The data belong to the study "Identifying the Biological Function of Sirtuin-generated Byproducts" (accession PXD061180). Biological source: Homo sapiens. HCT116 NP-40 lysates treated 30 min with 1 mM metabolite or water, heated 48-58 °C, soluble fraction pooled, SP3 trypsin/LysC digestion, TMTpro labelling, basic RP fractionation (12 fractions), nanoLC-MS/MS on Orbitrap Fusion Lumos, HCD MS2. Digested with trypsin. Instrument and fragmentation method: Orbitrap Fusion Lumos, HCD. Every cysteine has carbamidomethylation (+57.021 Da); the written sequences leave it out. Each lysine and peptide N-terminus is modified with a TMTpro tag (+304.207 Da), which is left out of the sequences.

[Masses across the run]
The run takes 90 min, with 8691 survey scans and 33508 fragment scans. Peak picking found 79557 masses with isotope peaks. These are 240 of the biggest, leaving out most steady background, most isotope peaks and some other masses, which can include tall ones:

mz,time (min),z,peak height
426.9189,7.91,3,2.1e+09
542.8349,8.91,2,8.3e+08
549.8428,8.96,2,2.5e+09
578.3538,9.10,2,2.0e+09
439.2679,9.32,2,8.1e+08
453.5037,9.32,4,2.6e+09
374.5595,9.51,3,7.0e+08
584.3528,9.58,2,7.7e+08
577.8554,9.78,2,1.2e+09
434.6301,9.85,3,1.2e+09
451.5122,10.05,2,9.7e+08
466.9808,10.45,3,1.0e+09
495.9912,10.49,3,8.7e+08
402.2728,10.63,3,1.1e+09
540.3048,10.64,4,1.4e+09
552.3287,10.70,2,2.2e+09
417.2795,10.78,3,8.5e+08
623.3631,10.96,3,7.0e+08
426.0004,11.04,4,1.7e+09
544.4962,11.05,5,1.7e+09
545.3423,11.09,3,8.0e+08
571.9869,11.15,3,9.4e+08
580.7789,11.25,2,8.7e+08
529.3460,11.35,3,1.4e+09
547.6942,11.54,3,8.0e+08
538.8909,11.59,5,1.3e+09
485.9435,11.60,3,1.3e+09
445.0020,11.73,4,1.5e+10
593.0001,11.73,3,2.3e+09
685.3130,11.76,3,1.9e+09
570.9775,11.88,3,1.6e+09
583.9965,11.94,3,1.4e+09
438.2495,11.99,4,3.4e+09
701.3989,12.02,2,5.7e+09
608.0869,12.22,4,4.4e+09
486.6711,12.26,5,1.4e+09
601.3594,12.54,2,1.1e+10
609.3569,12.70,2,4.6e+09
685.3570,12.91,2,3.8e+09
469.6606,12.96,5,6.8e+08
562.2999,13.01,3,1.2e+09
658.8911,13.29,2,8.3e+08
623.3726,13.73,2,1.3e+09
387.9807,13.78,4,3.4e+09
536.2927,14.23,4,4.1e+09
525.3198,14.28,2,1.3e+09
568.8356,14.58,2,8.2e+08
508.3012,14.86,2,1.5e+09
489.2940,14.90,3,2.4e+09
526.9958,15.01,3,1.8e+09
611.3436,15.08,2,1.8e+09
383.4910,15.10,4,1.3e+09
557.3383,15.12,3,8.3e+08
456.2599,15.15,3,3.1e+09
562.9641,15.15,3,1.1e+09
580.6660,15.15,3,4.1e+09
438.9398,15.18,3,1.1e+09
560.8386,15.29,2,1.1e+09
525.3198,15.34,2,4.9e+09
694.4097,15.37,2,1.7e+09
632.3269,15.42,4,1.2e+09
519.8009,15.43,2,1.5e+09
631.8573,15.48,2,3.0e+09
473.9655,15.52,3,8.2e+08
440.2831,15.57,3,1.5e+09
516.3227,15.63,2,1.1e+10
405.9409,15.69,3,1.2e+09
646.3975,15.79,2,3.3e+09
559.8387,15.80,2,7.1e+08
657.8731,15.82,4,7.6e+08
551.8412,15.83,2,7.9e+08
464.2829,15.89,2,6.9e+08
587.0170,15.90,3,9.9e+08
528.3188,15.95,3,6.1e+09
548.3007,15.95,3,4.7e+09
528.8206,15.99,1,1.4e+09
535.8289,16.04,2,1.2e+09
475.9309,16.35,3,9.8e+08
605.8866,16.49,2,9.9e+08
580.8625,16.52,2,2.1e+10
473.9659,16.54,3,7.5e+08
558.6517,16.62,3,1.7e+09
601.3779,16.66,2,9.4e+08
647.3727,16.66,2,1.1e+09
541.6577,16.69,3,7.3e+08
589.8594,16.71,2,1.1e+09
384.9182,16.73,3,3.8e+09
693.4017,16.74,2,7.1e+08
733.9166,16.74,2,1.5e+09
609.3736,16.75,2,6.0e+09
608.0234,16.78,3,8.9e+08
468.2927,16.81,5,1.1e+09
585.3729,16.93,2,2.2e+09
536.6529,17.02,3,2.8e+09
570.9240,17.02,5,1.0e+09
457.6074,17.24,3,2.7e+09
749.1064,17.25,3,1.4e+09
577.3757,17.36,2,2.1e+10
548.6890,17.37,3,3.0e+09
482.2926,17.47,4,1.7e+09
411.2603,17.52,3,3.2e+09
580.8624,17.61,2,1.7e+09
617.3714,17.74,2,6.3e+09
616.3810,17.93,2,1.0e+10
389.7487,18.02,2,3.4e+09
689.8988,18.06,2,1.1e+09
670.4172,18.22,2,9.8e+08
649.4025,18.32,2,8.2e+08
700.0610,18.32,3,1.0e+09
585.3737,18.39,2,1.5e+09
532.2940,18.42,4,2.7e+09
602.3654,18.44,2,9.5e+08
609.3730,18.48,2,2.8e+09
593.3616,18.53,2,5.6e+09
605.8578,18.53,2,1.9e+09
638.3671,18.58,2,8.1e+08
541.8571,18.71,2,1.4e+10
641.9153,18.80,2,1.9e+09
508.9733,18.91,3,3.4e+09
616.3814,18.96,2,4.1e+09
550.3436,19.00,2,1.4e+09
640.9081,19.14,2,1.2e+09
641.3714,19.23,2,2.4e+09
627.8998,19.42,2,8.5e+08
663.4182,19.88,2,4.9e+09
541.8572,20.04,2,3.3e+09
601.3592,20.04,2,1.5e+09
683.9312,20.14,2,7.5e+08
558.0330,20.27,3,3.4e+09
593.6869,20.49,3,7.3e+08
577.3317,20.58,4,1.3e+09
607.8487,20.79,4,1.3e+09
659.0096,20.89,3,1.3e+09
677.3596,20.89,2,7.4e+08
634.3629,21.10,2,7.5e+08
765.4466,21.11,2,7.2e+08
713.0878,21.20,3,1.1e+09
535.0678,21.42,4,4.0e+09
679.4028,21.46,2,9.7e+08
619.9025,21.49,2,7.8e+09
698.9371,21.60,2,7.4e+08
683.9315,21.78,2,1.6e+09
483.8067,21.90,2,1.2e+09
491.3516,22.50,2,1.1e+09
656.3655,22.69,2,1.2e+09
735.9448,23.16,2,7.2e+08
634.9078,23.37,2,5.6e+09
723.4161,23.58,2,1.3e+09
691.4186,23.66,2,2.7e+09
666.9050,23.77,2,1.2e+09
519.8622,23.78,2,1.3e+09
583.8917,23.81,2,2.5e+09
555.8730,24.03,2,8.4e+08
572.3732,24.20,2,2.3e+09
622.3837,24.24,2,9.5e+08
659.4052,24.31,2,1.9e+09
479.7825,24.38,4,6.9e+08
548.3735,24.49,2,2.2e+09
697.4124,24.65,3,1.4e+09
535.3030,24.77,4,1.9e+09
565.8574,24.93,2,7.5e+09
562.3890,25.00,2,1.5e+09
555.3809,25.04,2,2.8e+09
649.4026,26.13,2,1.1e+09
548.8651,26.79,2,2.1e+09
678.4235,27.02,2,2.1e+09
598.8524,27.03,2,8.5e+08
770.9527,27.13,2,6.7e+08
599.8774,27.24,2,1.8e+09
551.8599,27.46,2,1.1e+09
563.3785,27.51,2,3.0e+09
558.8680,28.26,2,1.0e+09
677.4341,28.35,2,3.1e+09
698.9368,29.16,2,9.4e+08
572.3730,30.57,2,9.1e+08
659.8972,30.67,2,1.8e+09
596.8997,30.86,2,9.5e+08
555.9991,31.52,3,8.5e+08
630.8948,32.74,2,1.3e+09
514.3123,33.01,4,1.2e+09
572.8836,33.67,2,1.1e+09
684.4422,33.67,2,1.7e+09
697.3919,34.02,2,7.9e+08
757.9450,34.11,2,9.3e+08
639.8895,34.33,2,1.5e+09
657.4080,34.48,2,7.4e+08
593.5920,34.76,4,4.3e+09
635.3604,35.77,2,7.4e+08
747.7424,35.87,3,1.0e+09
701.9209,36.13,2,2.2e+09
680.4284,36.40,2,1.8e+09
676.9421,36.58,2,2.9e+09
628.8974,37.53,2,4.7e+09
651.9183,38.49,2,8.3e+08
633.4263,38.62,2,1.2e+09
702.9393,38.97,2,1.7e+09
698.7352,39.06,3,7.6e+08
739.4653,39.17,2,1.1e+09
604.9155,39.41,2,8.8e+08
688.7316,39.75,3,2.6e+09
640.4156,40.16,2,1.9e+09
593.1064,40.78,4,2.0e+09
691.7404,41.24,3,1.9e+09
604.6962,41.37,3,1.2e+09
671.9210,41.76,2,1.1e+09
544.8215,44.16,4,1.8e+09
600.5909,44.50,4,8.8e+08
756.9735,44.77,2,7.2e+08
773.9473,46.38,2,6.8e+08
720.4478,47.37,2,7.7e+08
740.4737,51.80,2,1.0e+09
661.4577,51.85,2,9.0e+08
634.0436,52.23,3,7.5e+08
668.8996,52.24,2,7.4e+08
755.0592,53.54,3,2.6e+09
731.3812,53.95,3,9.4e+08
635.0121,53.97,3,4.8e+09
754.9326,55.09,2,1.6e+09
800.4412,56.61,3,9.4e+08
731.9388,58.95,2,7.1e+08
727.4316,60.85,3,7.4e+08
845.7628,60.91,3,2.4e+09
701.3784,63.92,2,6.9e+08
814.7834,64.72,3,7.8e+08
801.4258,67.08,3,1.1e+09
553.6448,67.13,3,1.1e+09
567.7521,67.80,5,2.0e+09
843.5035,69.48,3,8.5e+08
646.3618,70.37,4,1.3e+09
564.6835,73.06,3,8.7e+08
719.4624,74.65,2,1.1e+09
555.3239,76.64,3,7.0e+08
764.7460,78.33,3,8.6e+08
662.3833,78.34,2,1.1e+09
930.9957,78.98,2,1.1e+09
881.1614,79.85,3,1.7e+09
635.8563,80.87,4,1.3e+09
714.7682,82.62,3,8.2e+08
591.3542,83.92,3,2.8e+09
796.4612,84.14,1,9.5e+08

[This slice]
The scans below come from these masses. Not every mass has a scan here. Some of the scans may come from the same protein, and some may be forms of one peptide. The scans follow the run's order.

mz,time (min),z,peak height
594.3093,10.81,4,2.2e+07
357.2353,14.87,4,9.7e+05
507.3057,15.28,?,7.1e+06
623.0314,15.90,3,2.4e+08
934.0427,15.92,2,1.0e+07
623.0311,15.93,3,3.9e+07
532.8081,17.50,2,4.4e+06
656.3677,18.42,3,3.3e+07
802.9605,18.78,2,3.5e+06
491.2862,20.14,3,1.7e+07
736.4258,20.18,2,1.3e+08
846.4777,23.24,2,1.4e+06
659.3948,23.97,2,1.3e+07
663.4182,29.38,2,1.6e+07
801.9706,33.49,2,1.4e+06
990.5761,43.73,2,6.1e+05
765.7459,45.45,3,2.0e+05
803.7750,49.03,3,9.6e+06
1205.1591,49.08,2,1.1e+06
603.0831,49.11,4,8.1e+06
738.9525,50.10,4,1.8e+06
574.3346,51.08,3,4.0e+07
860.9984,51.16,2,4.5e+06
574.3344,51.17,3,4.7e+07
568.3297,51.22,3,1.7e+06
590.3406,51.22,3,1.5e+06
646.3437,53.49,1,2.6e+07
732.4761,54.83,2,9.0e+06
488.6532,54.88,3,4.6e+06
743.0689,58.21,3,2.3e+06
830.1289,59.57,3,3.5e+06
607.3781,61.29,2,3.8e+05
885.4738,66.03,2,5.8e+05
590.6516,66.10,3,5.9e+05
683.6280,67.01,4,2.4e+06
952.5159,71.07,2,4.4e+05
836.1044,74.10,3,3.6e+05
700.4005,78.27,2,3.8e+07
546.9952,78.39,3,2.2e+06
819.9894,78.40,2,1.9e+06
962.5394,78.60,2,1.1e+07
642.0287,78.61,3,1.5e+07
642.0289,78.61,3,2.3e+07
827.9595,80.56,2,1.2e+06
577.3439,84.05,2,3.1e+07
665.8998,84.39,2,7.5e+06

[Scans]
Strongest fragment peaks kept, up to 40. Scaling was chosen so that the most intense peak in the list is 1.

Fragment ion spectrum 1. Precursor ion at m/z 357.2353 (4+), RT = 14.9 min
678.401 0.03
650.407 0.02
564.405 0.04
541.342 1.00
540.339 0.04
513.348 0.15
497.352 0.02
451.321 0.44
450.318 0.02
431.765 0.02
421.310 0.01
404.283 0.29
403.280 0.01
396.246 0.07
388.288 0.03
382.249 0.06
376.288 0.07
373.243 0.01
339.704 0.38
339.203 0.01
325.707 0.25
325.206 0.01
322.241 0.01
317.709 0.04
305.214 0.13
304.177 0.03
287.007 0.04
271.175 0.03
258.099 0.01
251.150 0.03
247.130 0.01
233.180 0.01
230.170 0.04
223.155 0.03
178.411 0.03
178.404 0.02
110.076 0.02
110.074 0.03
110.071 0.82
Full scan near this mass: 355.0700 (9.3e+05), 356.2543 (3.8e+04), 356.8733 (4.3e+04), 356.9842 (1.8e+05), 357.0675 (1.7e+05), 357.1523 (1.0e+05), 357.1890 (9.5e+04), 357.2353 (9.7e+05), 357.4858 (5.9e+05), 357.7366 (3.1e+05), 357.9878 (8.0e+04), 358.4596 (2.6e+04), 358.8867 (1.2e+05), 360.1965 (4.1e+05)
Ranked matches:
* VHHLALK 99%
Protein: Protein GPR107 (GPR107, Q5VW38)
Identified fragments: 110.071 imm H, 223.155 internal-HL-CO, 251.150 internal-HL, 271.175 b2^2, 305.214 tag ion, 339.704 b3^2, 376.288 a1, 396.246 b4^2, 404.283 b1, 431.765 b5^2, 451.321 y1, 513.348 a2, 541.342 b2, 564.405 y2, 650.407 a3, 678.401 b3

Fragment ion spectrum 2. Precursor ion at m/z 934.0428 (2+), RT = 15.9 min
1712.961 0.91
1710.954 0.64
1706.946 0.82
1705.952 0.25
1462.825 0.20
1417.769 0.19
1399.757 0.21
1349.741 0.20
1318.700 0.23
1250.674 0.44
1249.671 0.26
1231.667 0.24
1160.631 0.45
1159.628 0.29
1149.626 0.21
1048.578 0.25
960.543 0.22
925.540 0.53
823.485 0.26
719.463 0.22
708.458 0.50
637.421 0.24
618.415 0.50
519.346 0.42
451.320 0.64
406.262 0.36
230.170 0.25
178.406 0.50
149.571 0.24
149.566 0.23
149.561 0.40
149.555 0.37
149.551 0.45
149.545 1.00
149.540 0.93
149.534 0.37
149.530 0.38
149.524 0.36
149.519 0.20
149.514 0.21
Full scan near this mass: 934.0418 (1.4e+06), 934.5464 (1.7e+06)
Ranked matches:
* TLVTTSHDASVK 99%
Protein: WD repeat-containing protein 1 (WDR1, O75083)
Identified fragments: 406.262 b1, 451.320 y1, 519.346 b2, 618.415 b3, 637.421 y3, 708.458 y4, 719.463 b4, 823.485 y5, 960.543 y6, 1159.628 b8, 1231.667 y9-H2O, 1249.671 y9

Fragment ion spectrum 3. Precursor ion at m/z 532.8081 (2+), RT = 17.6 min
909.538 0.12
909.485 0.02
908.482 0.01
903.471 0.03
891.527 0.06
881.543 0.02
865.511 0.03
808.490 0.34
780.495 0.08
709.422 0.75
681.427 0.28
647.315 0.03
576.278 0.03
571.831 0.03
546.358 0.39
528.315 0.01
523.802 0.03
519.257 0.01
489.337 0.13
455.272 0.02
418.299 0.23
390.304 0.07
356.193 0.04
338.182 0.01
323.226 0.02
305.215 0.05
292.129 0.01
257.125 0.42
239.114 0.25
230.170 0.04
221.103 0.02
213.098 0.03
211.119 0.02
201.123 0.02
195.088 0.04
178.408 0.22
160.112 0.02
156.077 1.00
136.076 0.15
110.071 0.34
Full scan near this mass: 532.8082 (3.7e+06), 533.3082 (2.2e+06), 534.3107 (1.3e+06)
Ranked matches:
* IAGYVTH 99%
Protein: Small ribosomal subunit protein eS17 (RPS17, P08708)
Identified fragments: 110.071 imm H, 136.076 imm Y, 156.077 y1, 201.123 internal-VT, 239.114 y2-H2O, 257.125 y2, 292.129 internal-AGY, 305.215 tag ion, 338.182 y3-H2O, 356.193 y3, 390.304 a1, 418.299 b1, 489.337 b2, 519.257 y4, 523.802 precursor-H2O^2, 546.358 b3, 576.278 y5, 647.315 y6, 681.427 a4, 709.422 b4, 780.495 a5, 808.490 b5, 881.543 a6, 891.527 b6-H2O, 909.538 b6

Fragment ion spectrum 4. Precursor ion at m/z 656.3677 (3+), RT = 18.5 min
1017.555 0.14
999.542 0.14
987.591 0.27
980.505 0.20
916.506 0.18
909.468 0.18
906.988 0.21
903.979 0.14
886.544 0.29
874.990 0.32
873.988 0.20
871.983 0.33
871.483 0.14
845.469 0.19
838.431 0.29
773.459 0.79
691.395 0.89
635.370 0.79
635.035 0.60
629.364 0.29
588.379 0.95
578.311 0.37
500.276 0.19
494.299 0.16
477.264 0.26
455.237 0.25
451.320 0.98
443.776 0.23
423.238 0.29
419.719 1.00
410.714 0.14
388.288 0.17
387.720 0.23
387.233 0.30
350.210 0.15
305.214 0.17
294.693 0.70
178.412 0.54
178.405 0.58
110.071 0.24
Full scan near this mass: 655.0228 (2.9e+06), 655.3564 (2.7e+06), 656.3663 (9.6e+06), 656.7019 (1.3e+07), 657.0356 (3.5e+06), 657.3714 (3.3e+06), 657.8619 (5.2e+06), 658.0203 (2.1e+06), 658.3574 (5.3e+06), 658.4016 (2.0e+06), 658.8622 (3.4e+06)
Ranked matches:
* GDTLM(+15.99)AATLGQHK 99%
Protein: N-acetylgalactosamine-6-sulfatase (GALNS, P34059)
Identified fragments: 110.071 imm H, 294.693 y2^2, 305.214 tag ion, 350.210 y3-NH3^2, 387.233 y4^2, 443.776 y5^2, 451.320 y1, 477.264 b2, 494.299 y6^2, 578.311 b3, 588.379 y2, 635.035 precursor-CH4SO^3, 635.370 precursor-CH4SO^3 13C, 691.395 b4, 773.459 y4, 838.431 b5, 845.469 b6-CH4SO, 886.544 y5, 909.468 b6, 916.506 b7-CH4SO, 980.505 b7, 987.591 y6, 1017.555 b8-CH4SO

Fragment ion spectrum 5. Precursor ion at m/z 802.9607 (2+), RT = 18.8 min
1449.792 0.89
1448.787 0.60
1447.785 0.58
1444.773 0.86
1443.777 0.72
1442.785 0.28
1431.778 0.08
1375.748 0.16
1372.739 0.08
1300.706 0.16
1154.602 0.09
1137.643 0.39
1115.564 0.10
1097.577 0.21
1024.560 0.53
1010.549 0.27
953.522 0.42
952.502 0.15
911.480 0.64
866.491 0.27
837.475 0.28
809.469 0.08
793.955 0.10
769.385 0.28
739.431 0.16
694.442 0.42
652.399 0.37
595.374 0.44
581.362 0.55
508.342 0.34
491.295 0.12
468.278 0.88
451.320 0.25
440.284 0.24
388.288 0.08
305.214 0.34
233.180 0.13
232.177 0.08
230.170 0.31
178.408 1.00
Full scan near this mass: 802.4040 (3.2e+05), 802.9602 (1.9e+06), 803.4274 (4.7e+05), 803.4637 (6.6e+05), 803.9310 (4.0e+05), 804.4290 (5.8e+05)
Ranked matches:
* YIASGDVSGK 99%
Protein: WD repeat-containing protein 1 (WDR1, O75083)
Identified fragments: 305.214 tag ion, 440.284 a1, 451.320 y1, 468.278 b1, 508.342 y2, 581.362 b2, 595.374 y3, 652.399 b3, 694.442 y4, 739.431 b4, 793.955 precursor-H2O^2, 809.469 y5, 866.491 y6, 911.480 b6, 953.522 y7, 1010.549 b7, 1024.560 y8, 1097.577 b8, 1137.643 y9, 1154.602 b9

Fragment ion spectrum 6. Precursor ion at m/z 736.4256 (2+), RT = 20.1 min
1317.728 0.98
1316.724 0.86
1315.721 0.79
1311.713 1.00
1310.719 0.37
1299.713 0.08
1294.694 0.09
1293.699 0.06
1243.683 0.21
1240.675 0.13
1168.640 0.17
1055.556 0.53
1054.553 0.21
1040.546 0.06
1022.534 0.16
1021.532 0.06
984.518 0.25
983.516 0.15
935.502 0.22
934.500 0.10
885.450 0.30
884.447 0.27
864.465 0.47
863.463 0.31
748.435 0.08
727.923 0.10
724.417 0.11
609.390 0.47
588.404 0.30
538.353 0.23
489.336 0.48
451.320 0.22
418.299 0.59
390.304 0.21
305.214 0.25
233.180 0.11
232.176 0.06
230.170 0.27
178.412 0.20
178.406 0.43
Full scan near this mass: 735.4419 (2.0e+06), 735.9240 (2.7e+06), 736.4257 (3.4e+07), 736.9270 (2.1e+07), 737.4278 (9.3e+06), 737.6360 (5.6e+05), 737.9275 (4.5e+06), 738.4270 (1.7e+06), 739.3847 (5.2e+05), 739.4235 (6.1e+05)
Ranked matches:
* LAVCDASK 99%
Protein: WD repeat-containing protein 1 (WDR1, O75083)
Identified fragments: 305.214 tag ion, 390.304 a1, 418.299 b1, 451.320 y1, 489.336 b2, 538.353 y2, 588.404 b3, 609.390 y3, 724.417 y4, 748.435 b4, 863.463 b5, 884.447 y5, 885.450 y5 13C, 934.500 b6, 983.516 y6, 1021.532 b7, 1054.553 y7

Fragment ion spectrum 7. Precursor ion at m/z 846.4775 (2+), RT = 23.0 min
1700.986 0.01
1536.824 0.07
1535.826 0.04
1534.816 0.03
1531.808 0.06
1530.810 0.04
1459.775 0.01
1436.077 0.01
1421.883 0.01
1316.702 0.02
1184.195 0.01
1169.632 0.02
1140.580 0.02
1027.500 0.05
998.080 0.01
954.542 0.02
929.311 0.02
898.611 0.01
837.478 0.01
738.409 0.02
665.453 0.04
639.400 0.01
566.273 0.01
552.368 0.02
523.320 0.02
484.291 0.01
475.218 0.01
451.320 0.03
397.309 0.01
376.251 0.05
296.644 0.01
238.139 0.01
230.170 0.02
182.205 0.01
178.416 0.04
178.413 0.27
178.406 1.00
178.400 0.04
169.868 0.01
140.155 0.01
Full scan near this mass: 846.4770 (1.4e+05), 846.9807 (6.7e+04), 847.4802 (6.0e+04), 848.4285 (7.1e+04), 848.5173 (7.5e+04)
Ranked matches:
* AFSQSSDLTK 99%
Protein: Zinc finger protein with KRAB and SCAN domains 1 (ZKSCAN1, P17029)
Identified fragments: 376.251 b1, 451.320 y1, 523.320 b2, 552.368 y2, 665.453 y3, 738.409 b4, 837.478 precursor-H2O^2, 954.542 y6, 1027.500 b7, 1140.580 b8, 1169.632 y8, 1316.702 y9

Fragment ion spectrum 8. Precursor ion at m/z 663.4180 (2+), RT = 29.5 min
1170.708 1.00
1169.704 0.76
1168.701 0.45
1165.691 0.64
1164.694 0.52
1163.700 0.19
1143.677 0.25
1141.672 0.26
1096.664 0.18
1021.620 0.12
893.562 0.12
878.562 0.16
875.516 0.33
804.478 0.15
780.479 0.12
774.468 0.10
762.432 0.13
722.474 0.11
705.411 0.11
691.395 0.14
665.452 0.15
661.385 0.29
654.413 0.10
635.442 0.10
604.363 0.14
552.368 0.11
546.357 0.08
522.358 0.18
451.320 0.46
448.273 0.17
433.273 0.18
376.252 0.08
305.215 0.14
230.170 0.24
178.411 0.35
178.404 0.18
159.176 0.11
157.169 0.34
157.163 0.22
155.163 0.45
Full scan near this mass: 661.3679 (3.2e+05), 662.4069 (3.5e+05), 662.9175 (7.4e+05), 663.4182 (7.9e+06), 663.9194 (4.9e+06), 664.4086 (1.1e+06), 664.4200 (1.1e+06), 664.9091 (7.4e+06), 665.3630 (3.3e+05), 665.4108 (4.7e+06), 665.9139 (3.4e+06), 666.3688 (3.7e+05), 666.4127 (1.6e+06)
Ranked matches:
* DIASAIK 60%
Protein: Programmed cell death protein 10 (PDCD10, Q9BUL8), if the peptide is right
Identified fragments: 305.215 tag ion, 451.320 y1, 604.363 b3, 635.442 y3, 654.413 precursor-H2O^2, 691.395 b4, 722.474 y4, 762.432 b5, 875.516 b6

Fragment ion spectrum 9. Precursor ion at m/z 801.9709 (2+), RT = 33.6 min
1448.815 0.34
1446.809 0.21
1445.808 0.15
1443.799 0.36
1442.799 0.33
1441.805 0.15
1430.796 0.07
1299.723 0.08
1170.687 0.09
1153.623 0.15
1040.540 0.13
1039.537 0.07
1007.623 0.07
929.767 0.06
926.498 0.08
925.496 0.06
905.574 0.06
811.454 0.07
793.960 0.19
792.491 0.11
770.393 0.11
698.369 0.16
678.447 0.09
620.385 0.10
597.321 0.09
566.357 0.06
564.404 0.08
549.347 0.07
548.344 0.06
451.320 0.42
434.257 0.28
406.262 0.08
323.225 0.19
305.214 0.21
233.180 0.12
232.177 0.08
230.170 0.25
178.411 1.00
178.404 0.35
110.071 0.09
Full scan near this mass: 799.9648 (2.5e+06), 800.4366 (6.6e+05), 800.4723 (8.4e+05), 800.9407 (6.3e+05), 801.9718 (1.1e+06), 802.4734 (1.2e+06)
Ranked matches:
* EYTINNLK 99%
Protein: Hydroxyacylglutathione hydrolase, mitochondrial (HAGH, Q16775)
Identified fragments: 305.214 tag ion, 406.262 a1, 434.257 b1, 451.320 y1, 564.404 y2, 597.321 b2, 678.447 y3, 698.369 b3, 792.491 y4, 811.454 b4, 905.574 y5, 925.496 b5, 1039.537 b6

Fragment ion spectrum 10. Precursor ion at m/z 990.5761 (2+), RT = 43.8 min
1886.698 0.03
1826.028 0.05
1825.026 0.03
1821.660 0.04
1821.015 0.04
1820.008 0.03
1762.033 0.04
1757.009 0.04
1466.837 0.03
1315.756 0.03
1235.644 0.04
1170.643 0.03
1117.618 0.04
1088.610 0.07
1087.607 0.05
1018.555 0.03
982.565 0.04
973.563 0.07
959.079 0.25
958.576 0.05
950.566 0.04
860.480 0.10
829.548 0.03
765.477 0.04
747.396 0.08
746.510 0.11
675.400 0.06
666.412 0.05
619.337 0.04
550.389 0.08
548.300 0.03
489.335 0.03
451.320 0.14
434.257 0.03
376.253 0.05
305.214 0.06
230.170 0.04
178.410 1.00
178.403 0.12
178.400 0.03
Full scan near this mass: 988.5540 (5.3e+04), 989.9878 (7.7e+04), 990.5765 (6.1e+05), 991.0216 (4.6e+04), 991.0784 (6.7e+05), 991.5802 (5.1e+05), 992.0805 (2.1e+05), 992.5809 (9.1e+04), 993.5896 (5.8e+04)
Ranked matches:
* ENAQLLNM(+15.99)PVVK 99%
Protein: HAUS augmin-like complex subunit 3 (HAUS3, Q68CZ6)
Identified fragments: 305.214 tag ion, 434.257 b1, 451.320 y1, 548.300 b2, 550.389 y2, 619.337 b3, 746.510 y4, 747.396 b4, 829.548 y5-CH4SO, 860.480 b5, 958.576 precursor-CH4SO^2, 973.563 b6, 1087.607 b7, 1088.610 b7 13C, 1170.643 b8-CH4SO

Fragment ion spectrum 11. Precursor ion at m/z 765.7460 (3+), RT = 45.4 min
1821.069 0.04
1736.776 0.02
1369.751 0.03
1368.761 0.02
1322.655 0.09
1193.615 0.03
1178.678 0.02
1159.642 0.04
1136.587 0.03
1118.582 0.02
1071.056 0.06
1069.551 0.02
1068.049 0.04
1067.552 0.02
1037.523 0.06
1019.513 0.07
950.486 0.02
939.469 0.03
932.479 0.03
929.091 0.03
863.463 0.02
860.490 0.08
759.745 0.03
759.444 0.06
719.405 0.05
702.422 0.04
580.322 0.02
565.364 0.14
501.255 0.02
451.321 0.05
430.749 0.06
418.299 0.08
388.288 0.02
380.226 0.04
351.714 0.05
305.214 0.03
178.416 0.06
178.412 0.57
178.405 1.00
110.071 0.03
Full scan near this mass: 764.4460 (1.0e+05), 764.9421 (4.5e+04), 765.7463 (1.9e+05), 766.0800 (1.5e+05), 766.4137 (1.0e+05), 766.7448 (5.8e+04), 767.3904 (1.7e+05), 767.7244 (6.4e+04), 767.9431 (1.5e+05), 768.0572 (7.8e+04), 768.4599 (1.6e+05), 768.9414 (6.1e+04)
Ranked matches:
* LWDSGSSVGEITGHNK 99%
Protein: WD repeat-containing protein 1 (WDR1, O75083)
Identified fragments: 110.071 imm H, 305.214 tag ion, 351.714 y3^2, 380.226 y4^2, 418.299 b1, 430.749 y5^2, 451.321 y1, 565.364 y2, 580.322 y8^2, 702.422 y3, 719.405 b3, 759.444 y4, 759.745 precursor-H2O^3, 860.490 y5, 863.463 b5, 932.479 b6-H2O, 939.469 y15^2, 950.486 b6, 1019.513 b7-H2O, 1037.523 b7, 1118.582 b8-H2O, 1136.587 b8, 1159.642 y8, 1193.615 b9, 1322.655 b10

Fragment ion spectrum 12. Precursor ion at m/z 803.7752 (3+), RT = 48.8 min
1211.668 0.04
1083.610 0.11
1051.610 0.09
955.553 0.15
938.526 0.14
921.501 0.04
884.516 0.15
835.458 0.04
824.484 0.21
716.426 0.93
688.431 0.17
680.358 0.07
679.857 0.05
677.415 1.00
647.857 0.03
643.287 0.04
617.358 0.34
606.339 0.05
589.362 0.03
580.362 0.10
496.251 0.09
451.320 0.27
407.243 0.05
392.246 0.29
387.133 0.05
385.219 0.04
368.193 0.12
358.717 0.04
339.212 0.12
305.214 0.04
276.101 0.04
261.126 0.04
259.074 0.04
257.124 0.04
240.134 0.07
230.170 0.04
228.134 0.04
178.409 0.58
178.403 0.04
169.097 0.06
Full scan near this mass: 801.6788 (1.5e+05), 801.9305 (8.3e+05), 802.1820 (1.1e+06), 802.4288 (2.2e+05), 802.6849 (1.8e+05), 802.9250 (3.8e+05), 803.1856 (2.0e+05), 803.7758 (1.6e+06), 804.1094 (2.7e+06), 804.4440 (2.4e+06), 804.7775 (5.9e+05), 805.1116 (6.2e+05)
Ranked matches:
* SPQVPAAQQM(+15.99)LNFPEK 99%
Protein: SWI/SNF complex subunit SMARCC1 (SMARCC1, Q92922)
Identified fragments: 169.097 internal-PA, 228.134 internal-QV, 240.134 internal-PAA, 257.124 internal-QQ, 261.126 internal-M(+15.99)L, 276.101 internal-QM(+15.99), 305.214 tag ion, 339.212 y3^2, 368.193 internal-PAAQ, 392.246 b1, 451.320 y1, 496.251 internal-PAAQQ, 580.362 y2, 589.362 a3, 617.358 b3, 643.287 internal-PAAQQM(+15.99), 677.415 y3, 688.431 a4, 716.426 b4, 824.484 y4, 884.516 b6, 921.501 y5-NH3, 938.526 y5, 955.553 b7, 1051.610 y6, 1083.610 b8, 1211.668 b9

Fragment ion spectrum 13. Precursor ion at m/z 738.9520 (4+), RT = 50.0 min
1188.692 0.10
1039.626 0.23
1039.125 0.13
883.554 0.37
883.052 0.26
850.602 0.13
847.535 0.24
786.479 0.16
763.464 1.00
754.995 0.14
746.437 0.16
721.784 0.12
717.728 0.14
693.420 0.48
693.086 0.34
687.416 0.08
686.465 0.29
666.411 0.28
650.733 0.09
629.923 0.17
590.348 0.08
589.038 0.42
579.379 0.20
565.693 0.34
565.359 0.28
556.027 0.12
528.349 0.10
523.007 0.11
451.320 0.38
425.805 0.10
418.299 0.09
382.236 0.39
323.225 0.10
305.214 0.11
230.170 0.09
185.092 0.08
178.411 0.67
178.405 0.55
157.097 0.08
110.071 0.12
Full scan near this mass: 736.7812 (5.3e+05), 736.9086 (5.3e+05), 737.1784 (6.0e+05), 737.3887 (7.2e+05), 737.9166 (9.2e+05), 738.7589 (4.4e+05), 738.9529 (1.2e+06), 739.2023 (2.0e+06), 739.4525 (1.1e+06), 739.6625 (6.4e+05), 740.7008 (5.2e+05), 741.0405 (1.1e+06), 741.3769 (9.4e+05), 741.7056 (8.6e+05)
Ranked matches:
* LKPPTLIHGQAPSAGLPSQK 99%
Protein: Ran-binding protein 3 (RANBP3, Q9H6Z4)
Identified fragments: 110.071 imm H, 157.097 internal-PS-CO, 185.092 internal-PS, 305.214 tag ion, 382.236 y4^2, 418.299 b1, 425.805 b2^2, 451.320 y1, 565.359 b10^3, 565.693 b10^3 13C, 579.379 y2, 589.038 b11^3, 629.923 b6^2, 666.411 y3, 686.465 b7^2, 693.086 b15^3, 693.420 b15^3 13C, 746.437 y4-NH3, 754.995 b8^2, 763.464 y4, 847.535 b10^2, 850.602 b2, 883.052 b11^2, 883.554 b11^2 13C, 1039.125 b15^2, 1039.626 b15^2 13C, 1188.692 y9

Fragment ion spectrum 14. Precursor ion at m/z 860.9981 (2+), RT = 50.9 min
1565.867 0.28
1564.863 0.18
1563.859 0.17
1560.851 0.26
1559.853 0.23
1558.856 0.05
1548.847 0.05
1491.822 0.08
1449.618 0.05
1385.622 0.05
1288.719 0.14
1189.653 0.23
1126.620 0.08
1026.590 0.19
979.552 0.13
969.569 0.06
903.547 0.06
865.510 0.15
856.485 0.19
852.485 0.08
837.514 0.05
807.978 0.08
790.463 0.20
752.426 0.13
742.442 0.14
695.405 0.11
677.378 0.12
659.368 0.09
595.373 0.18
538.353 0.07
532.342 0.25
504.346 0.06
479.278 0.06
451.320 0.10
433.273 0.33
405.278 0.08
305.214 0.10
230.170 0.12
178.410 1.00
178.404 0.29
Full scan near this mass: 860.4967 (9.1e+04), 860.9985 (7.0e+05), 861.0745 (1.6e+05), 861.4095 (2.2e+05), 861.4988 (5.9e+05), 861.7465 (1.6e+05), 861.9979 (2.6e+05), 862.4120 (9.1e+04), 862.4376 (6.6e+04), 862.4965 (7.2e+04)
Ranked matches:
* QVYGLNFGSK 99%
Protein: Protein enabled homolog (ENAH, Q8N8S7)
Identified fragments: 305.214 tag ion, 405.278 a1, 433.273 b1, 451.320 y1, 504.346 a2, 532.342 b2, 538.353 y2, 595.373 y3, 695.405 b3, 742.442 y4, 752.426 b4, 837.514 a5, 852.485 precursor-NH3^2, 856.485 y5, 865.510 b5, 969.569 y6, 979.552 b6, 1026.590 y7, 1126.620 b7, 1189.653 y8, 1288.719 y9

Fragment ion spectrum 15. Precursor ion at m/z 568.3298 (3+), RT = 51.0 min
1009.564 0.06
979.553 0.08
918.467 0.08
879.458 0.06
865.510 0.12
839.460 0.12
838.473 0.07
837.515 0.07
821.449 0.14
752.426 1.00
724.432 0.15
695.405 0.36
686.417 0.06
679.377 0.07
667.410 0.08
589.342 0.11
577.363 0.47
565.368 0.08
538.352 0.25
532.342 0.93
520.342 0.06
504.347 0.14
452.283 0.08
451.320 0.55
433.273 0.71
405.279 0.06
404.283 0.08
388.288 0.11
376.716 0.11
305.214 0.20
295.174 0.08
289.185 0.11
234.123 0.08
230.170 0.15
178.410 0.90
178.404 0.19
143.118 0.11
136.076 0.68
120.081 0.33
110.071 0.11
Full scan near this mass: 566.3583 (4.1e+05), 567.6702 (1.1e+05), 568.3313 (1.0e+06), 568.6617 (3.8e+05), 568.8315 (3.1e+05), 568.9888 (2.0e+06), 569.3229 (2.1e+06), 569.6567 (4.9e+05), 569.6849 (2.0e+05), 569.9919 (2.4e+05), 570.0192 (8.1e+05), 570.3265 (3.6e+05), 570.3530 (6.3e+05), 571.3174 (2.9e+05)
Relative to scan 14, this peptide measures about 18.01 Da lighter. The peaks in common include that scan's b1, b2, b3, b4, b5, b6 and y1. Moved by the same mass: that scan's y2 to 520.342, y3 to 577.363, y4 to 724.432, y5 to 838.473.
Ranked matches:
* QVYGLNFGS(-18.01)K 65%
Protein: Protein enabled homolog (ENAH, Q8N8S7), if the peptide is right
Identified fragments: 120.081 imm F, 136.076 imm Y, 289.185 y3^2, 305.214 tag ion, 405.279 a1, 433.273 b1, 451.320 y1, 504.347 a2, 520.342 y2, 532.342 b2, 577.363 y3, 667.410 a3, 695.405 b3, 724.432 y4, 752.426 b4, 821.449 y5-NH3, 837.515 a5, 838.473 y5, 865.510 b5, 979.553 b6

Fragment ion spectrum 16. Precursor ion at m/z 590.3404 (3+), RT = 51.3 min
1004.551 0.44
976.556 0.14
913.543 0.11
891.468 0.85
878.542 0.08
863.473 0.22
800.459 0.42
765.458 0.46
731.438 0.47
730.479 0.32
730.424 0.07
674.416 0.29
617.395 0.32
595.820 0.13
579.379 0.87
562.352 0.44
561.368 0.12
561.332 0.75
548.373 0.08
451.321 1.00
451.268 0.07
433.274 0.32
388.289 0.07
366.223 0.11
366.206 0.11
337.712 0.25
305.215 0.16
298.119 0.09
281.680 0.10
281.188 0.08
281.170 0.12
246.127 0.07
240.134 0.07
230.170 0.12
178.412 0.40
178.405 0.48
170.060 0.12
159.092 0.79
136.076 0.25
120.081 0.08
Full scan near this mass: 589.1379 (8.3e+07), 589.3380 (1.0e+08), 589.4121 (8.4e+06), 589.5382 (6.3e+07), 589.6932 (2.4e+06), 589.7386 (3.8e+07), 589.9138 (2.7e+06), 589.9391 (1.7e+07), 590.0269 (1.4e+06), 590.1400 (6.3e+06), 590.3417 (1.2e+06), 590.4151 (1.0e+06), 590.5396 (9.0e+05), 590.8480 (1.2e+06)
Ranked matches:
* QQLGCLWQK 99%
Protein: WD repeat-containing protein 1 (WDR1, O75083)
Identified fragments: 159.092 imm W, 281.680 y2-NH3^2, 305.215 tag ion, 433.274 b1, 451.321 y1, 561.332 b2, 561.368 y2-H2O, 562.352 y2-NH3, 579.379 y2, 674.416 b3, 731.438 b4, 765.458 y3, 863.473 a5, 878.542 y4, 891.468 b5, 976.556 a6, 1004.551 b6

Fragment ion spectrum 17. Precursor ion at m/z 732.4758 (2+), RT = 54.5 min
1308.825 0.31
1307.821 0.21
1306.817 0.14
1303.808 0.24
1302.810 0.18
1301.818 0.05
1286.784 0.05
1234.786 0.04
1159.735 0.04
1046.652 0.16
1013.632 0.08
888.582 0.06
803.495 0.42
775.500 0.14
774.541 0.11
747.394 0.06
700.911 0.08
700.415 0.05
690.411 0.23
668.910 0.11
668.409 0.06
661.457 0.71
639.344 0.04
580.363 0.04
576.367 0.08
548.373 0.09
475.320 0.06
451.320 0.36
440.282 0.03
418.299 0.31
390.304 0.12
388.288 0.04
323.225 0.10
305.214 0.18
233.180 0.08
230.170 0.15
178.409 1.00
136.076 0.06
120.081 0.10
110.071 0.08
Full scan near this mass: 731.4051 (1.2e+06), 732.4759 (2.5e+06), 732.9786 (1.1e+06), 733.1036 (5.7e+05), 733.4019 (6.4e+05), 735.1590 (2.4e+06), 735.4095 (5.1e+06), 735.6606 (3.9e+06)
Ranked matches:
* IGTNLPLK 99%
Protein: Mitochondrial fission regulator 1-like (MTFR1L, Q9H019)
Identified fragments: 305.214 tag ion, 390.304 a1, 418.299 b1, 451.320 y1, 475.320 b2, 548.373 a3, 576.367 b3, 661.457 y3, 690.411 b4, 774.541 y4, 775.500 a5, 803.495 b5, 888.582 y5, 1013.632 b7, 1046.652 y7

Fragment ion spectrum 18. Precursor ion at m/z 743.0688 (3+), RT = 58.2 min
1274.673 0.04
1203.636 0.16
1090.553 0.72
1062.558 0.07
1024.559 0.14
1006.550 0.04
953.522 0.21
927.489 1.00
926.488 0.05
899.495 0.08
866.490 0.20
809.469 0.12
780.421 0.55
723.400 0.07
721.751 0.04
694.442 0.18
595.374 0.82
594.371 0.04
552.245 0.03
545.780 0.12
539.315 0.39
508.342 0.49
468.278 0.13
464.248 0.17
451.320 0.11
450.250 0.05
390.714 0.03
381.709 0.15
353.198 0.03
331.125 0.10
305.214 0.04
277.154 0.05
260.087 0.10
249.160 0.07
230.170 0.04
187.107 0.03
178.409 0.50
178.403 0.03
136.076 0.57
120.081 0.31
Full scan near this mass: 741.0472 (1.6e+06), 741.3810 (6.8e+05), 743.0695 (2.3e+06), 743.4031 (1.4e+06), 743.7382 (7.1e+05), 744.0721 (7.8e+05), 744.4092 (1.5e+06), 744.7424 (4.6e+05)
Compared with scan 5, this peptide measures about 622.28 Da heavier. The peaks in common include that scan's y1, y2, y3, y4, y5, y6, y7 and y8. Moved by the same mass: that scan's b2 to 1203.636 (b8 here), b3 to 1274.673 (b9 here).
Ranked matches:
* YAPSGFYIASGDVSGK 99%
Protein: WD repeat-containing protein 1 (WDR1, O75083)
Identified fragments: 120.081 imm F, 136.076 imm Y, 187.107 internal-VS, 249.160 internal-YI-CO, 260.087 internal-SGD, 277.154 internal-YI, 305.214 tag ion, 331.125 internal-ASGD, 451.320 y1, 468.278 b1, 508.342 y2, 539.315 b2, 552.245 internal-PSGFY, 595.374 y3, 694.442 y4, 723.400 b4, 780.421 b5, 809.469 y5, 866.490 y6, 899.495 a6, 927.489 b6, 953.522 y7, 1006.550 y8-H2O, 1024.559 y8, 1062.558 a7, 1090.553 b7, 1203.636 b8, 1274.673 b9

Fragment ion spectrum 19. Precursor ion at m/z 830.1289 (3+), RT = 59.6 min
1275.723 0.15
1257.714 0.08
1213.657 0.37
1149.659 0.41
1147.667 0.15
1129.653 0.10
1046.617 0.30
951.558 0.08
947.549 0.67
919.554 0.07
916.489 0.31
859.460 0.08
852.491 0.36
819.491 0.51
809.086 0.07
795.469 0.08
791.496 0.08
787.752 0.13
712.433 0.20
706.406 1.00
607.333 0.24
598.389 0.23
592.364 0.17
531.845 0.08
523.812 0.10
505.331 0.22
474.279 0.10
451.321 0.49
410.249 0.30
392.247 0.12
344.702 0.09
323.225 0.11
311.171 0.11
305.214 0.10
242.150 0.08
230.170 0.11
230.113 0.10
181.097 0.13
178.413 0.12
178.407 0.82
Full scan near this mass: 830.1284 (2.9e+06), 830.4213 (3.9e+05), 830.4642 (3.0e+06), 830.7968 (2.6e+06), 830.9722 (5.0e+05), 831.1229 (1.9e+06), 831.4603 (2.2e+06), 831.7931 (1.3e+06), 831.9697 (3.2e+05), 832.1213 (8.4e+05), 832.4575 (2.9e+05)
Ranked matches:
* SLSNLQVTQPTVGM(+15.99)NFK 99%
Protein: Small ribosomal subunit protein eS17 (RPS17, P08708)
Identified fragments: 230.113 internal-TQ, 242.150 internal-LQ, 305.214 tag ion, 392.247 b1, 451.321 y1, 505.331 b2, 592.364 b3, 598.389 y2, 607.333 y8^2, 706.406 b4, 712.433 y3, 791.496 a5, 795.469 y4-CH4SO, 819.491 b5, 852.491 y5-CH4SO, 859.460 y4, 916.489 y5, 919.554 a6, 947.549 b6, 951.558 y6-CH4SO, 1046.617 b7, 1129.653 b8-H2O, 1147.667 b8, 1149.659 y8-CH4SO, 1213.657 y8, 1257.714 b9-H2O, 1275.723 b9

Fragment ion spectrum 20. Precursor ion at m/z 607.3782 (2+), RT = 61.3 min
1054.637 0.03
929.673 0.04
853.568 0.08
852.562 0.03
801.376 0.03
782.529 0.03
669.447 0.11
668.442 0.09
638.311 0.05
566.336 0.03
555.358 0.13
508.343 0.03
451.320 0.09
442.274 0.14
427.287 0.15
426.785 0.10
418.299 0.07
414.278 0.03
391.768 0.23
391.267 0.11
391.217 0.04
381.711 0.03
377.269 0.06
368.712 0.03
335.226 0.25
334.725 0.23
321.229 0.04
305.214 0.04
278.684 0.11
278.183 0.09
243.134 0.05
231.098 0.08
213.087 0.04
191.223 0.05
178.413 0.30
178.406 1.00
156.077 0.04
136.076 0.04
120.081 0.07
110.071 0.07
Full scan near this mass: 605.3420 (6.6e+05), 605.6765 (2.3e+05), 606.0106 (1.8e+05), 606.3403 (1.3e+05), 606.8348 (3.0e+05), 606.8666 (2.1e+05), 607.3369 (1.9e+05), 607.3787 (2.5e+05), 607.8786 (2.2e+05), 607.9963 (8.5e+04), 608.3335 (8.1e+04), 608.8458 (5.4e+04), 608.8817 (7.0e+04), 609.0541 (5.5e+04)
Ranked matches: unidentified

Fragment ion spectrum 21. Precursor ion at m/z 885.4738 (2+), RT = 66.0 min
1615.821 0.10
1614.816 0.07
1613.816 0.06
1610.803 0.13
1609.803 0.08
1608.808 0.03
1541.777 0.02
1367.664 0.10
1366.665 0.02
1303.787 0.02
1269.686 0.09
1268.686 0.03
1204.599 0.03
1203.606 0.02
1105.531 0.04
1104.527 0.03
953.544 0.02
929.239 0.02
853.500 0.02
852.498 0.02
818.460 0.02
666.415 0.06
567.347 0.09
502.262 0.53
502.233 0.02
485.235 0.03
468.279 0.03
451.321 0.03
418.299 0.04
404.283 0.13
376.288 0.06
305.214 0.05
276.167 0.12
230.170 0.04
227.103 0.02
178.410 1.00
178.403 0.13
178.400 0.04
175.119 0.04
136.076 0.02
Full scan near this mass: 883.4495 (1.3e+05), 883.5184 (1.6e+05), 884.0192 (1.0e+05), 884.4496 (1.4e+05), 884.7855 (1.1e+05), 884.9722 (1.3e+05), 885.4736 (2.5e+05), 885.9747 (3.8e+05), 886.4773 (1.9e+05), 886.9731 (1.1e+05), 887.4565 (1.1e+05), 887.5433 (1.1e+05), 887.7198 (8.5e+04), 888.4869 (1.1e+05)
Ranked matches:
* VYVWTLSDPETR 99%
Protein: WD repeat-containing protein 1 (WDR1, O75083)
Identified fragments: 136.076 imm Y, 175.119 y1, 276.167 y2, 305.214 tag ion, 376.288 a1, 404.283 b1, 485.235 y4-NH3, 502.262 y4, 567.347 b2, 666.415 b3, 852.498 b4, 953.544 b5, 1104.527 y9, 1105.531 y9 13C, 1203.606 y10, 1268.686 b8, 1366.665 y11

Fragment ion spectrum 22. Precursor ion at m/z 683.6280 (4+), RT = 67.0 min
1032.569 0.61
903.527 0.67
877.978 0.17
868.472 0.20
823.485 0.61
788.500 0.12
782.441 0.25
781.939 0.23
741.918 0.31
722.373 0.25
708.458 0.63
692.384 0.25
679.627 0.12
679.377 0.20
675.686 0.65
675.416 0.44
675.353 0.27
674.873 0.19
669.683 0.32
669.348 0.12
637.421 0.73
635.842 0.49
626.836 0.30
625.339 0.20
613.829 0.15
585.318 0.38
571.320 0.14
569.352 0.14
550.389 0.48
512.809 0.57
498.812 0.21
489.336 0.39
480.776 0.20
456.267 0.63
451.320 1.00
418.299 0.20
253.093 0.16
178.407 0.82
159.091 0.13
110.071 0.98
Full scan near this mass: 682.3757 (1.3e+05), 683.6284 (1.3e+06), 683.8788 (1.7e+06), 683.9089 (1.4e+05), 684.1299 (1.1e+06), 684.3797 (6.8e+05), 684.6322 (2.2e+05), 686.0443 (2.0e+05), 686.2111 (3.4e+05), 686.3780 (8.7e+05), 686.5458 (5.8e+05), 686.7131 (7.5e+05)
Relative to scan 2, this peptide measures about 864.41 Da heavier. The peaks in common include that scan's y1, y3, y4 and y5.
Ranked matches:
* LAWLDEHTLVTTSHDASVK 99%
Protein: WD repeat-containing protein 1 (WDR1, O75083)
Identified fragments: 110.071 imm H, 159.091 imm W, 253.093 internal-HD, 418.299 b1, 451.320 y1, 480.776 y6^2, 489.336 b2, 550.389 y2, 585.318 b7^2, 625.339 y9^2, 626.836 b8-H2O^2, 635.842 b8^2, 637.421 y3, 674.873 y10^2, 675.353 b15^3, 675.416 b3, 679.377 precursor-NH3^4, 679.627 precursor-NH3^4 13C, 692.384 b9^2, 708.458 y4, 741.918 b10^2, 781.939 y12^2, 782.441 y12^2 13C, 788.500 b4, 823.485 y5, 903.527 b5, 1032.569 b6

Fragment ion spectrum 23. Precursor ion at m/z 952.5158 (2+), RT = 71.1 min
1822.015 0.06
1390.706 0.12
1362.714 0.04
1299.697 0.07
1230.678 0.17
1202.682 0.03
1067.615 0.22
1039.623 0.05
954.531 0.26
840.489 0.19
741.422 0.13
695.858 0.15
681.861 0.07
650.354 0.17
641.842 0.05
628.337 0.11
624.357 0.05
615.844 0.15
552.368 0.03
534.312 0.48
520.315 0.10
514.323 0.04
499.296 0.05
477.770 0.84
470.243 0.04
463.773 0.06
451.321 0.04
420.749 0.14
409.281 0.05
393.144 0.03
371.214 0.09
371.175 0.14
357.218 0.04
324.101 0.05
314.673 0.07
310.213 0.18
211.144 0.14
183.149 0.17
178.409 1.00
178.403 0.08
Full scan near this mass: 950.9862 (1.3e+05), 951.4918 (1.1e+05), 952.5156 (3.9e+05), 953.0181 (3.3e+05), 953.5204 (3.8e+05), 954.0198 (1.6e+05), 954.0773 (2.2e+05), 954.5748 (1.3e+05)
Ranked matches: not identified

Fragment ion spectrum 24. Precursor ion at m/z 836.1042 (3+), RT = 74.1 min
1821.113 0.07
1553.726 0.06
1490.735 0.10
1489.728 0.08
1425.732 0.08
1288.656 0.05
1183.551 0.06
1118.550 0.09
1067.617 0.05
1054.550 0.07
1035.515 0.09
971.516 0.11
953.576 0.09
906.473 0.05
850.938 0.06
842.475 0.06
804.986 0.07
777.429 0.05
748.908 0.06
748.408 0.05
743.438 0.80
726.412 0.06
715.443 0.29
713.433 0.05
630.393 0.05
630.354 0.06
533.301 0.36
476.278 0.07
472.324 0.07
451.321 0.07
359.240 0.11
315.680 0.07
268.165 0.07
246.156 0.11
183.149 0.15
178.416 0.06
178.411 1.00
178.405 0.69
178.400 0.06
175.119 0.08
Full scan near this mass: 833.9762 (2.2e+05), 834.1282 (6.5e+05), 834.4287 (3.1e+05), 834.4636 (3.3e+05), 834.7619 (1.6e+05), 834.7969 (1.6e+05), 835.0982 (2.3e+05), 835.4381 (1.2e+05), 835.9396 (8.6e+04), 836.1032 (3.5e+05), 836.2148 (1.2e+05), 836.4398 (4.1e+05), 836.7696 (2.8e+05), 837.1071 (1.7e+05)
Ranked matches:
* GNGPLPLGGSGLM(+15.99)EEM(+15.99)SALLAR 99%
Protein: Protein enabled homolog (ENAH, Q8N8S7)
Identified fragments: 175.119 y1, 246.156 y2, 268.165 internal-GPL, 359.240 y3, 472.324 y4, 476.278 b2, 533.301 b3, 630.354 b4, 630.393 y6, 713.433 y7-CH4SO, 715.443 a5, 726.412 b5-NH3, 743.438 b5, 777.429 y7, 842.475 y8-CH4SO, 906.473 y8, 953.576 b7, 971.516 y9-CH4SO, 1035.515 y9, 1067.617 b9, 1118.550 y10-CH4SO, 1288.656 y12-CH4SO, 1489.728 y15-CH4SO, 1490.735 y15-CH4SO 13C, 1553.726 y15

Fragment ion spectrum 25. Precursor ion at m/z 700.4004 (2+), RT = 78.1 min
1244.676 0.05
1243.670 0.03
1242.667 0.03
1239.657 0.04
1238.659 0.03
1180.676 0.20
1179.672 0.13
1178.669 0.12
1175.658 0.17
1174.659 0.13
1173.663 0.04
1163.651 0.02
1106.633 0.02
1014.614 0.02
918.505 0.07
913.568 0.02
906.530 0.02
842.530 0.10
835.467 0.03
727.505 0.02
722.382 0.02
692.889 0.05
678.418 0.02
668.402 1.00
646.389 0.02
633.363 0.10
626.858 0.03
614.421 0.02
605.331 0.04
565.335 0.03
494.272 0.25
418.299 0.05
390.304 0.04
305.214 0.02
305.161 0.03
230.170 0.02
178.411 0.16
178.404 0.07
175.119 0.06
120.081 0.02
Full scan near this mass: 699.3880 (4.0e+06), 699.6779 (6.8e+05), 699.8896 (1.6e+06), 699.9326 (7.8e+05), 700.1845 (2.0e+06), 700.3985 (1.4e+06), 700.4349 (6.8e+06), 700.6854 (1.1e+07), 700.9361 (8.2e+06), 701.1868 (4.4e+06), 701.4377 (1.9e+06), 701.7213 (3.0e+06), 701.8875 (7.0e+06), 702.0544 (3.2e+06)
Ranked matches:
* LM(+15.99)LLDATFR 99%
Protein: Neutral cholesterol ester hydrolase 1 (NCEH1, Q6PIU2)
Identified fragments: 120.081 imm F, 175.119 y1, 305.161 y2-NH3, 305.214 tag ion, 390.304 a1, 418.299 b1, 494.272 y4, 565.335 b2, 614.421 b3-CH4SO, 668.402 precursor-CH4SO^2, 678.418 b3, 722.382 y6, 727.505 b4-CH4SO, 835.467 y7, 842.530 b5-CH4SO, 906.530 b5, 913.568 b6-CH4SO, 918.505 y8-CH4SO, 1014.614 b7-CH4SO

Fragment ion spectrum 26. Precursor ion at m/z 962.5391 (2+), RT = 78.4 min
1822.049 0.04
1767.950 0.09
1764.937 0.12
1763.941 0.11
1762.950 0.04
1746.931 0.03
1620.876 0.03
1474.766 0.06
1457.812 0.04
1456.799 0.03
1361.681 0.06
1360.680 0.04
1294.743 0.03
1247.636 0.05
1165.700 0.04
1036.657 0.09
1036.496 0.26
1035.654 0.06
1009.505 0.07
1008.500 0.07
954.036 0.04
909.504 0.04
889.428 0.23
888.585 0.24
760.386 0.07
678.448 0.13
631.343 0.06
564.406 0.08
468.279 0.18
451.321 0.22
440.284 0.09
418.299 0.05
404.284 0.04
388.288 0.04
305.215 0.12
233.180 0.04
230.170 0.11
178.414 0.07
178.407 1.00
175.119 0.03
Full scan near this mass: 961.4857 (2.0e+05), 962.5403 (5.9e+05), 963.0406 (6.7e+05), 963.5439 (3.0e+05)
Ranked matches:
* YYEEFPINLK 99%
Protein: N-acetylgalactosamine-6-sulfatase (GALNS, P34059)
Identified fragments: 305.215 tag ion, 440.284 a1, 451.321 y1, 468.279 b1, 564.406 y2, 631.343 b2, 678.448 y3, 760.386 b3, 888.585 y5, 889.428 b4, 954.036 precursor-NH3^2, 1008.500 a5, 1009.505 a5 13C, 1035.654 y6, 1036.496 b5, 1360.680 b8, 1361.681 b8 13C, 1456.799 y9, 1457.812 y9 13C

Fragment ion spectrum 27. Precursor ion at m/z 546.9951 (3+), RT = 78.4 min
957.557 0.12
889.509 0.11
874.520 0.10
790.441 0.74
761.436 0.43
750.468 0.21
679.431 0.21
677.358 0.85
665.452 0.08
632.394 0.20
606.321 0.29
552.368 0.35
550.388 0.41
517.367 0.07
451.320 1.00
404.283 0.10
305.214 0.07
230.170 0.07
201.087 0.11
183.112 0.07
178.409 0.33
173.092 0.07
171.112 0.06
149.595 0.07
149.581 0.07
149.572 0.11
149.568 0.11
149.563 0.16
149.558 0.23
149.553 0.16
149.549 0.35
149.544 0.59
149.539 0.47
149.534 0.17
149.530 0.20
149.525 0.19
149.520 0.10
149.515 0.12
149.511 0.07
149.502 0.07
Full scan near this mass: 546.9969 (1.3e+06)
Ranked matches:
* WDAIVAEVK 99%
Protein: Utrophin (UTRN, P46939)
Identified fragments: 171.112 internal-VA, 173.092 internal-AE-CO, 201.087 internal-AE, 305.214 tag ion, 451.320 y1, 550.388 y2, 606.321 b2, 677.358 b3, 679.431 y3, 750.468 y4, 790.441 b4, 889.509 b5

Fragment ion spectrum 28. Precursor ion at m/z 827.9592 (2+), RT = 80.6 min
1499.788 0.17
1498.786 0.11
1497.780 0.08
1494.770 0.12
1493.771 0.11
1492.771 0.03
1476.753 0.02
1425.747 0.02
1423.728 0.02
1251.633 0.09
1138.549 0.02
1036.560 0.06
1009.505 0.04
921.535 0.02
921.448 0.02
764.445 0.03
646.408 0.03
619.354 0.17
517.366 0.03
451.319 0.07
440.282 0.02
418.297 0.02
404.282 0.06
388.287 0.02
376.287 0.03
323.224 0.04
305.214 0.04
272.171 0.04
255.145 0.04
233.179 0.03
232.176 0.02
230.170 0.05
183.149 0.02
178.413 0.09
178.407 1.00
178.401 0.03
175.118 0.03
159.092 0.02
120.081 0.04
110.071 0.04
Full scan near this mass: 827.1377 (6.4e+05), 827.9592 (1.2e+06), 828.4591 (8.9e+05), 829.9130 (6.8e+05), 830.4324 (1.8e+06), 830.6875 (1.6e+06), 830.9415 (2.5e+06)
Ranked matches:
* VLEFQDFTVPR 99%
Protein: Protein PRR14L (PRR14L, Q5THK1)
Identified fragments: 120.081 imm F, 175.118 y1, 255.145 y2-NH3, 272.171 y2, 305.214 tag ion, 376.287 a1, 404.282 b1, 517.366 b2, 619.354 y5, 646.408 b3, 921.535 b5, 1009.505 y8, 1036.560 b6, 1138.549 y9, 1251.633 y10

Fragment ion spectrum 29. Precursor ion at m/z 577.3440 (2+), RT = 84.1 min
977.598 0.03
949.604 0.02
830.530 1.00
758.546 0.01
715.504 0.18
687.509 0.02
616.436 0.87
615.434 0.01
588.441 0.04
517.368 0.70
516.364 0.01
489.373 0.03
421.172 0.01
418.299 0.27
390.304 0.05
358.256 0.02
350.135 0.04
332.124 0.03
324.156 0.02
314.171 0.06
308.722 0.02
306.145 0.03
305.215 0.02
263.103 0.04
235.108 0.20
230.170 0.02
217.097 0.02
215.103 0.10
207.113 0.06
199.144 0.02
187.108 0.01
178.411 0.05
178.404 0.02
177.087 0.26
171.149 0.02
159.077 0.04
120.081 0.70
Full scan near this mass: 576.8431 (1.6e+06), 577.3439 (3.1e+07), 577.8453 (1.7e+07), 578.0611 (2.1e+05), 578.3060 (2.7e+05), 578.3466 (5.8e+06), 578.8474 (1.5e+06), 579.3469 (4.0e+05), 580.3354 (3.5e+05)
Ranked matches:
* LVVVDFSA 99%
Protein: Thioredoxin (TXN, P10599)
Identified fragments: 120.081 imm F, 159.077 y2-H2O, 171.149 internal-VV-CO, 177.087 y2, 187.108 internal-VD-CO, 199.144 internal-VV, 207.113 internal-FS-CO, 215.103 internal-VD, 217.097 internal-FS-H2O, 235.108 internal-FS, 263.103 internal-DF, 305.215 tag ion, 306.145 y3-H2O, 314.171 internal-VVD, 324.156 y3, 332.124 internal-DFS-H2O, 350.135 internal-DFS, 390.304 a1, 418.299 b1, 421.172 y4-H2O, 489.373 a2, 517.368 b2, 588.441 a3, 616.436 b3, 687.509 a4, 715.504 b4, 830.530 b5, 949.604 a6, 977.598 b6

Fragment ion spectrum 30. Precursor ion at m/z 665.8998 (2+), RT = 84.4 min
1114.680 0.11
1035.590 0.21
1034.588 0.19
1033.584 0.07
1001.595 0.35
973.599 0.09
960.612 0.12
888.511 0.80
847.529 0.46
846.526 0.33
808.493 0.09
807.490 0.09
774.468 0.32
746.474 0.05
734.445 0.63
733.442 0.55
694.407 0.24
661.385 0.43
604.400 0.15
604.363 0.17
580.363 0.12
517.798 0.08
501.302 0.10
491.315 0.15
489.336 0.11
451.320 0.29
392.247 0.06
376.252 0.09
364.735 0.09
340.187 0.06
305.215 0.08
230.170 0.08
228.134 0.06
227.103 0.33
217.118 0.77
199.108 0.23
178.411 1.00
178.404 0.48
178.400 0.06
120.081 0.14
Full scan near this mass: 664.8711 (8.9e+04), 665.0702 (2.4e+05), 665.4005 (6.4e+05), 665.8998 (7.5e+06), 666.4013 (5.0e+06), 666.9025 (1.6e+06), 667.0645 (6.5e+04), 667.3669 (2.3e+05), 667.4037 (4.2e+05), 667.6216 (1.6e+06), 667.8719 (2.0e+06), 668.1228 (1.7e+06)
Ranked matches:
* AIDGLNLLPT 99%
Protein: N-acetylgalactosamine-6-sulfatase (GALNS, P34059)
Identified fragments: 199.108 y2-H2O, 217.118 y2, 305.215 tag ion, 376.252 b1, 489.336 b2, 604.363 b3, 661.385 b4, 746.474 a5, 774.468 b5, 888.511 b6, 973.599 a7, 1001.595 b7, 1114.680 b8

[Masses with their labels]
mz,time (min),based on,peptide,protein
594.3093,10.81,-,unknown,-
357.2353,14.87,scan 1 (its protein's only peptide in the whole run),VHHLALK,GPR107 (rests on one peptide)
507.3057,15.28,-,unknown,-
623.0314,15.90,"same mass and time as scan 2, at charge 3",TLVTTSHDASVK,WDR1
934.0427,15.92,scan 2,TLVTTSHDASVK,WDR1
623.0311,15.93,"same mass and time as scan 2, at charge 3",TLVTTSHDASVK,WDR1
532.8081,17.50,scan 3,IAGYVTH,RPS17
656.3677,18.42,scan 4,GDTLM(+15.99)AATLGQHK,GALNS
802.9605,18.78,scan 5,YIASGDVSGK,WDR1
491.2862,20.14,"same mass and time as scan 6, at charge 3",LAVCDASK,WDR1
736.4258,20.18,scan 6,LAVCDASK,WDR1
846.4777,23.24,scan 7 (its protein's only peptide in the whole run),AFSQSSDLTK,ZKSCAN1 (rests on one peptide)
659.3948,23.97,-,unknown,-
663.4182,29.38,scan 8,DIASAIK (uncertain),"PDCD10, if the peptide is right"
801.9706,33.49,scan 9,EYTINNLK,HAGH
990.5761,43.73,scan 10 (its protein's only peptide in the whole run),ENAQLLNM(+15.99)PVVK,HAUS3 (rests on one peptide)
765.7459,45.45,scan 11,LWDSGSSVGEITGHNK,WDR1
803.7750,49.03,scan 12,SPQVPAAQQM(+15.99)LNFPEK,SMARCC1
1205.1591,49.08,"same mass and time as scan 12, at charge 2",SPQVPAAQQM(+15.99)LNFPEK,SMARCC1
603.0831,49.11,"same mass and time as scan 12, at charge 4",SPQVPAAQQM(+15.99)LNFPEK,SMARCC1
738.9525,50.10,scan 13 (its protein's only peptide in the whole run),LKPPTLIHGQAPSAGLPSQK,RANBP3 (rests on one peptide)
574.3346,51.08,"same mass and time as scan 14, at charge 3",QVYGLNFGSK,ENAH
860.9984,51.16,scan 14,QVYGLNFGSK,ENAH
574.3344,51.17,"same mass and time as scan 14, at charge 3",QVYGLNFGSK,ENAH
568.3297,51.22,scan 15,QVYGLNFGS(-18.01)K (uncertain),"ENAH, if the peptide is right"
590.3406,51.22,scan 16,QQLGCLWQK,WDR1
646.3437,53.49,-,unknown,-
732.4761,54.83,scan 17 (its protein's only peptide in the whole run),IGTNLPLK,MTFR1L (rests on one peptide)
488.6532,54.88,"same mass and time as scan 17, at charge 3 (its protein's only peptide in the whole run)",IGTNLPLK,MTFR1L (rests on one peptide)
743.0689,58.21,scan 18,YAPSGFYIASGDVSGK,WDR1
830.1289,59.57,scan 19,SLSNLQVTQPTVGM(+15.99)NFK,RPS17
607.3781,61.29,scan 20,unknown,-
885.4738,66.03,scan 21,VYVWTLSDPETR,WDR1
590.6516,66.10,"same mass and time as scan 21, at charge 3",VYVWTLSDPETR,WDR1
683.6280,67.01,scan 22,LAWLDEHTLVTTSHDASVK,WDR1
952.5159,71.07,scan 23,unknown,-
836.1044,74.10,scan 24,GNGPLPLGGSGLM(+15.99)EEM(+15.99)SALLAR,ENAH
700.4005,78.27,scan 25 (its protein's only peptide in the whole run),LM(+15.99)LLDATFR,NCEH1 (rests on one peptide)
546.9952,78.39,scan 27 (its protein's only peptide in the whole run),WDAIVAEVK,UTRN (rests on one peptide)
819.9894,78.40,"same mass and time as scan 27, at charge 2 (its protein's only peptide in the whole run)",WDAIVAEVK,UTRN (rests on one peptide)
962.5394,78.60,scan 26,YYEEFPINLK,GALNS
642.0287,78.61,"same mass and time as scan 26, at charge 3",YYEEFPINLK,GALNS
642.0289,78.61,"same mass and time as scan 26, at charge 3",YYEEFPINLK,GALNS
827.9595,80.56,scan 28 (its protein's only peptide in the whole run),VLEFQDFTVPR,PRR14L (rests on one peptide)
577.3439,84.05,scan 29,LVVVDFSA,TXN
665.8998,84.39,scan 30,AIDGLNLLPT,GALNS

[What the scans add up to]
- Scans 2, 5, 6, 11, 16, 18, 21 and 22: 8 peptides of WD repeat-containing protein 1 (WDR1, O75083). These scans cover residues 66-81, 132-147, 281-289, 504-511, 556-567 and 582-600 of its 606 residues.
- Scans 3 and 19: 2 peptides of Small ribosomal subunit protein eS17 (RPS17, P08708). These scans cover residues 50-56 and 113-129 of its 135 residues.
- Scans 4, 26 and 30: 3 peptides of N-acetylgalactosamine-6-sulfatase (GALNS, P34059). These scans cover residues 190-199, 362-371 and 387-399 of its 522 residues.
- Scans 14 and 24: 2 peptides of Protein enabled homolog (ENAH, Q8N8S7). These scans cover residues 85-94 and 433-454 of its 591 residues. Scan 15 may belong here too.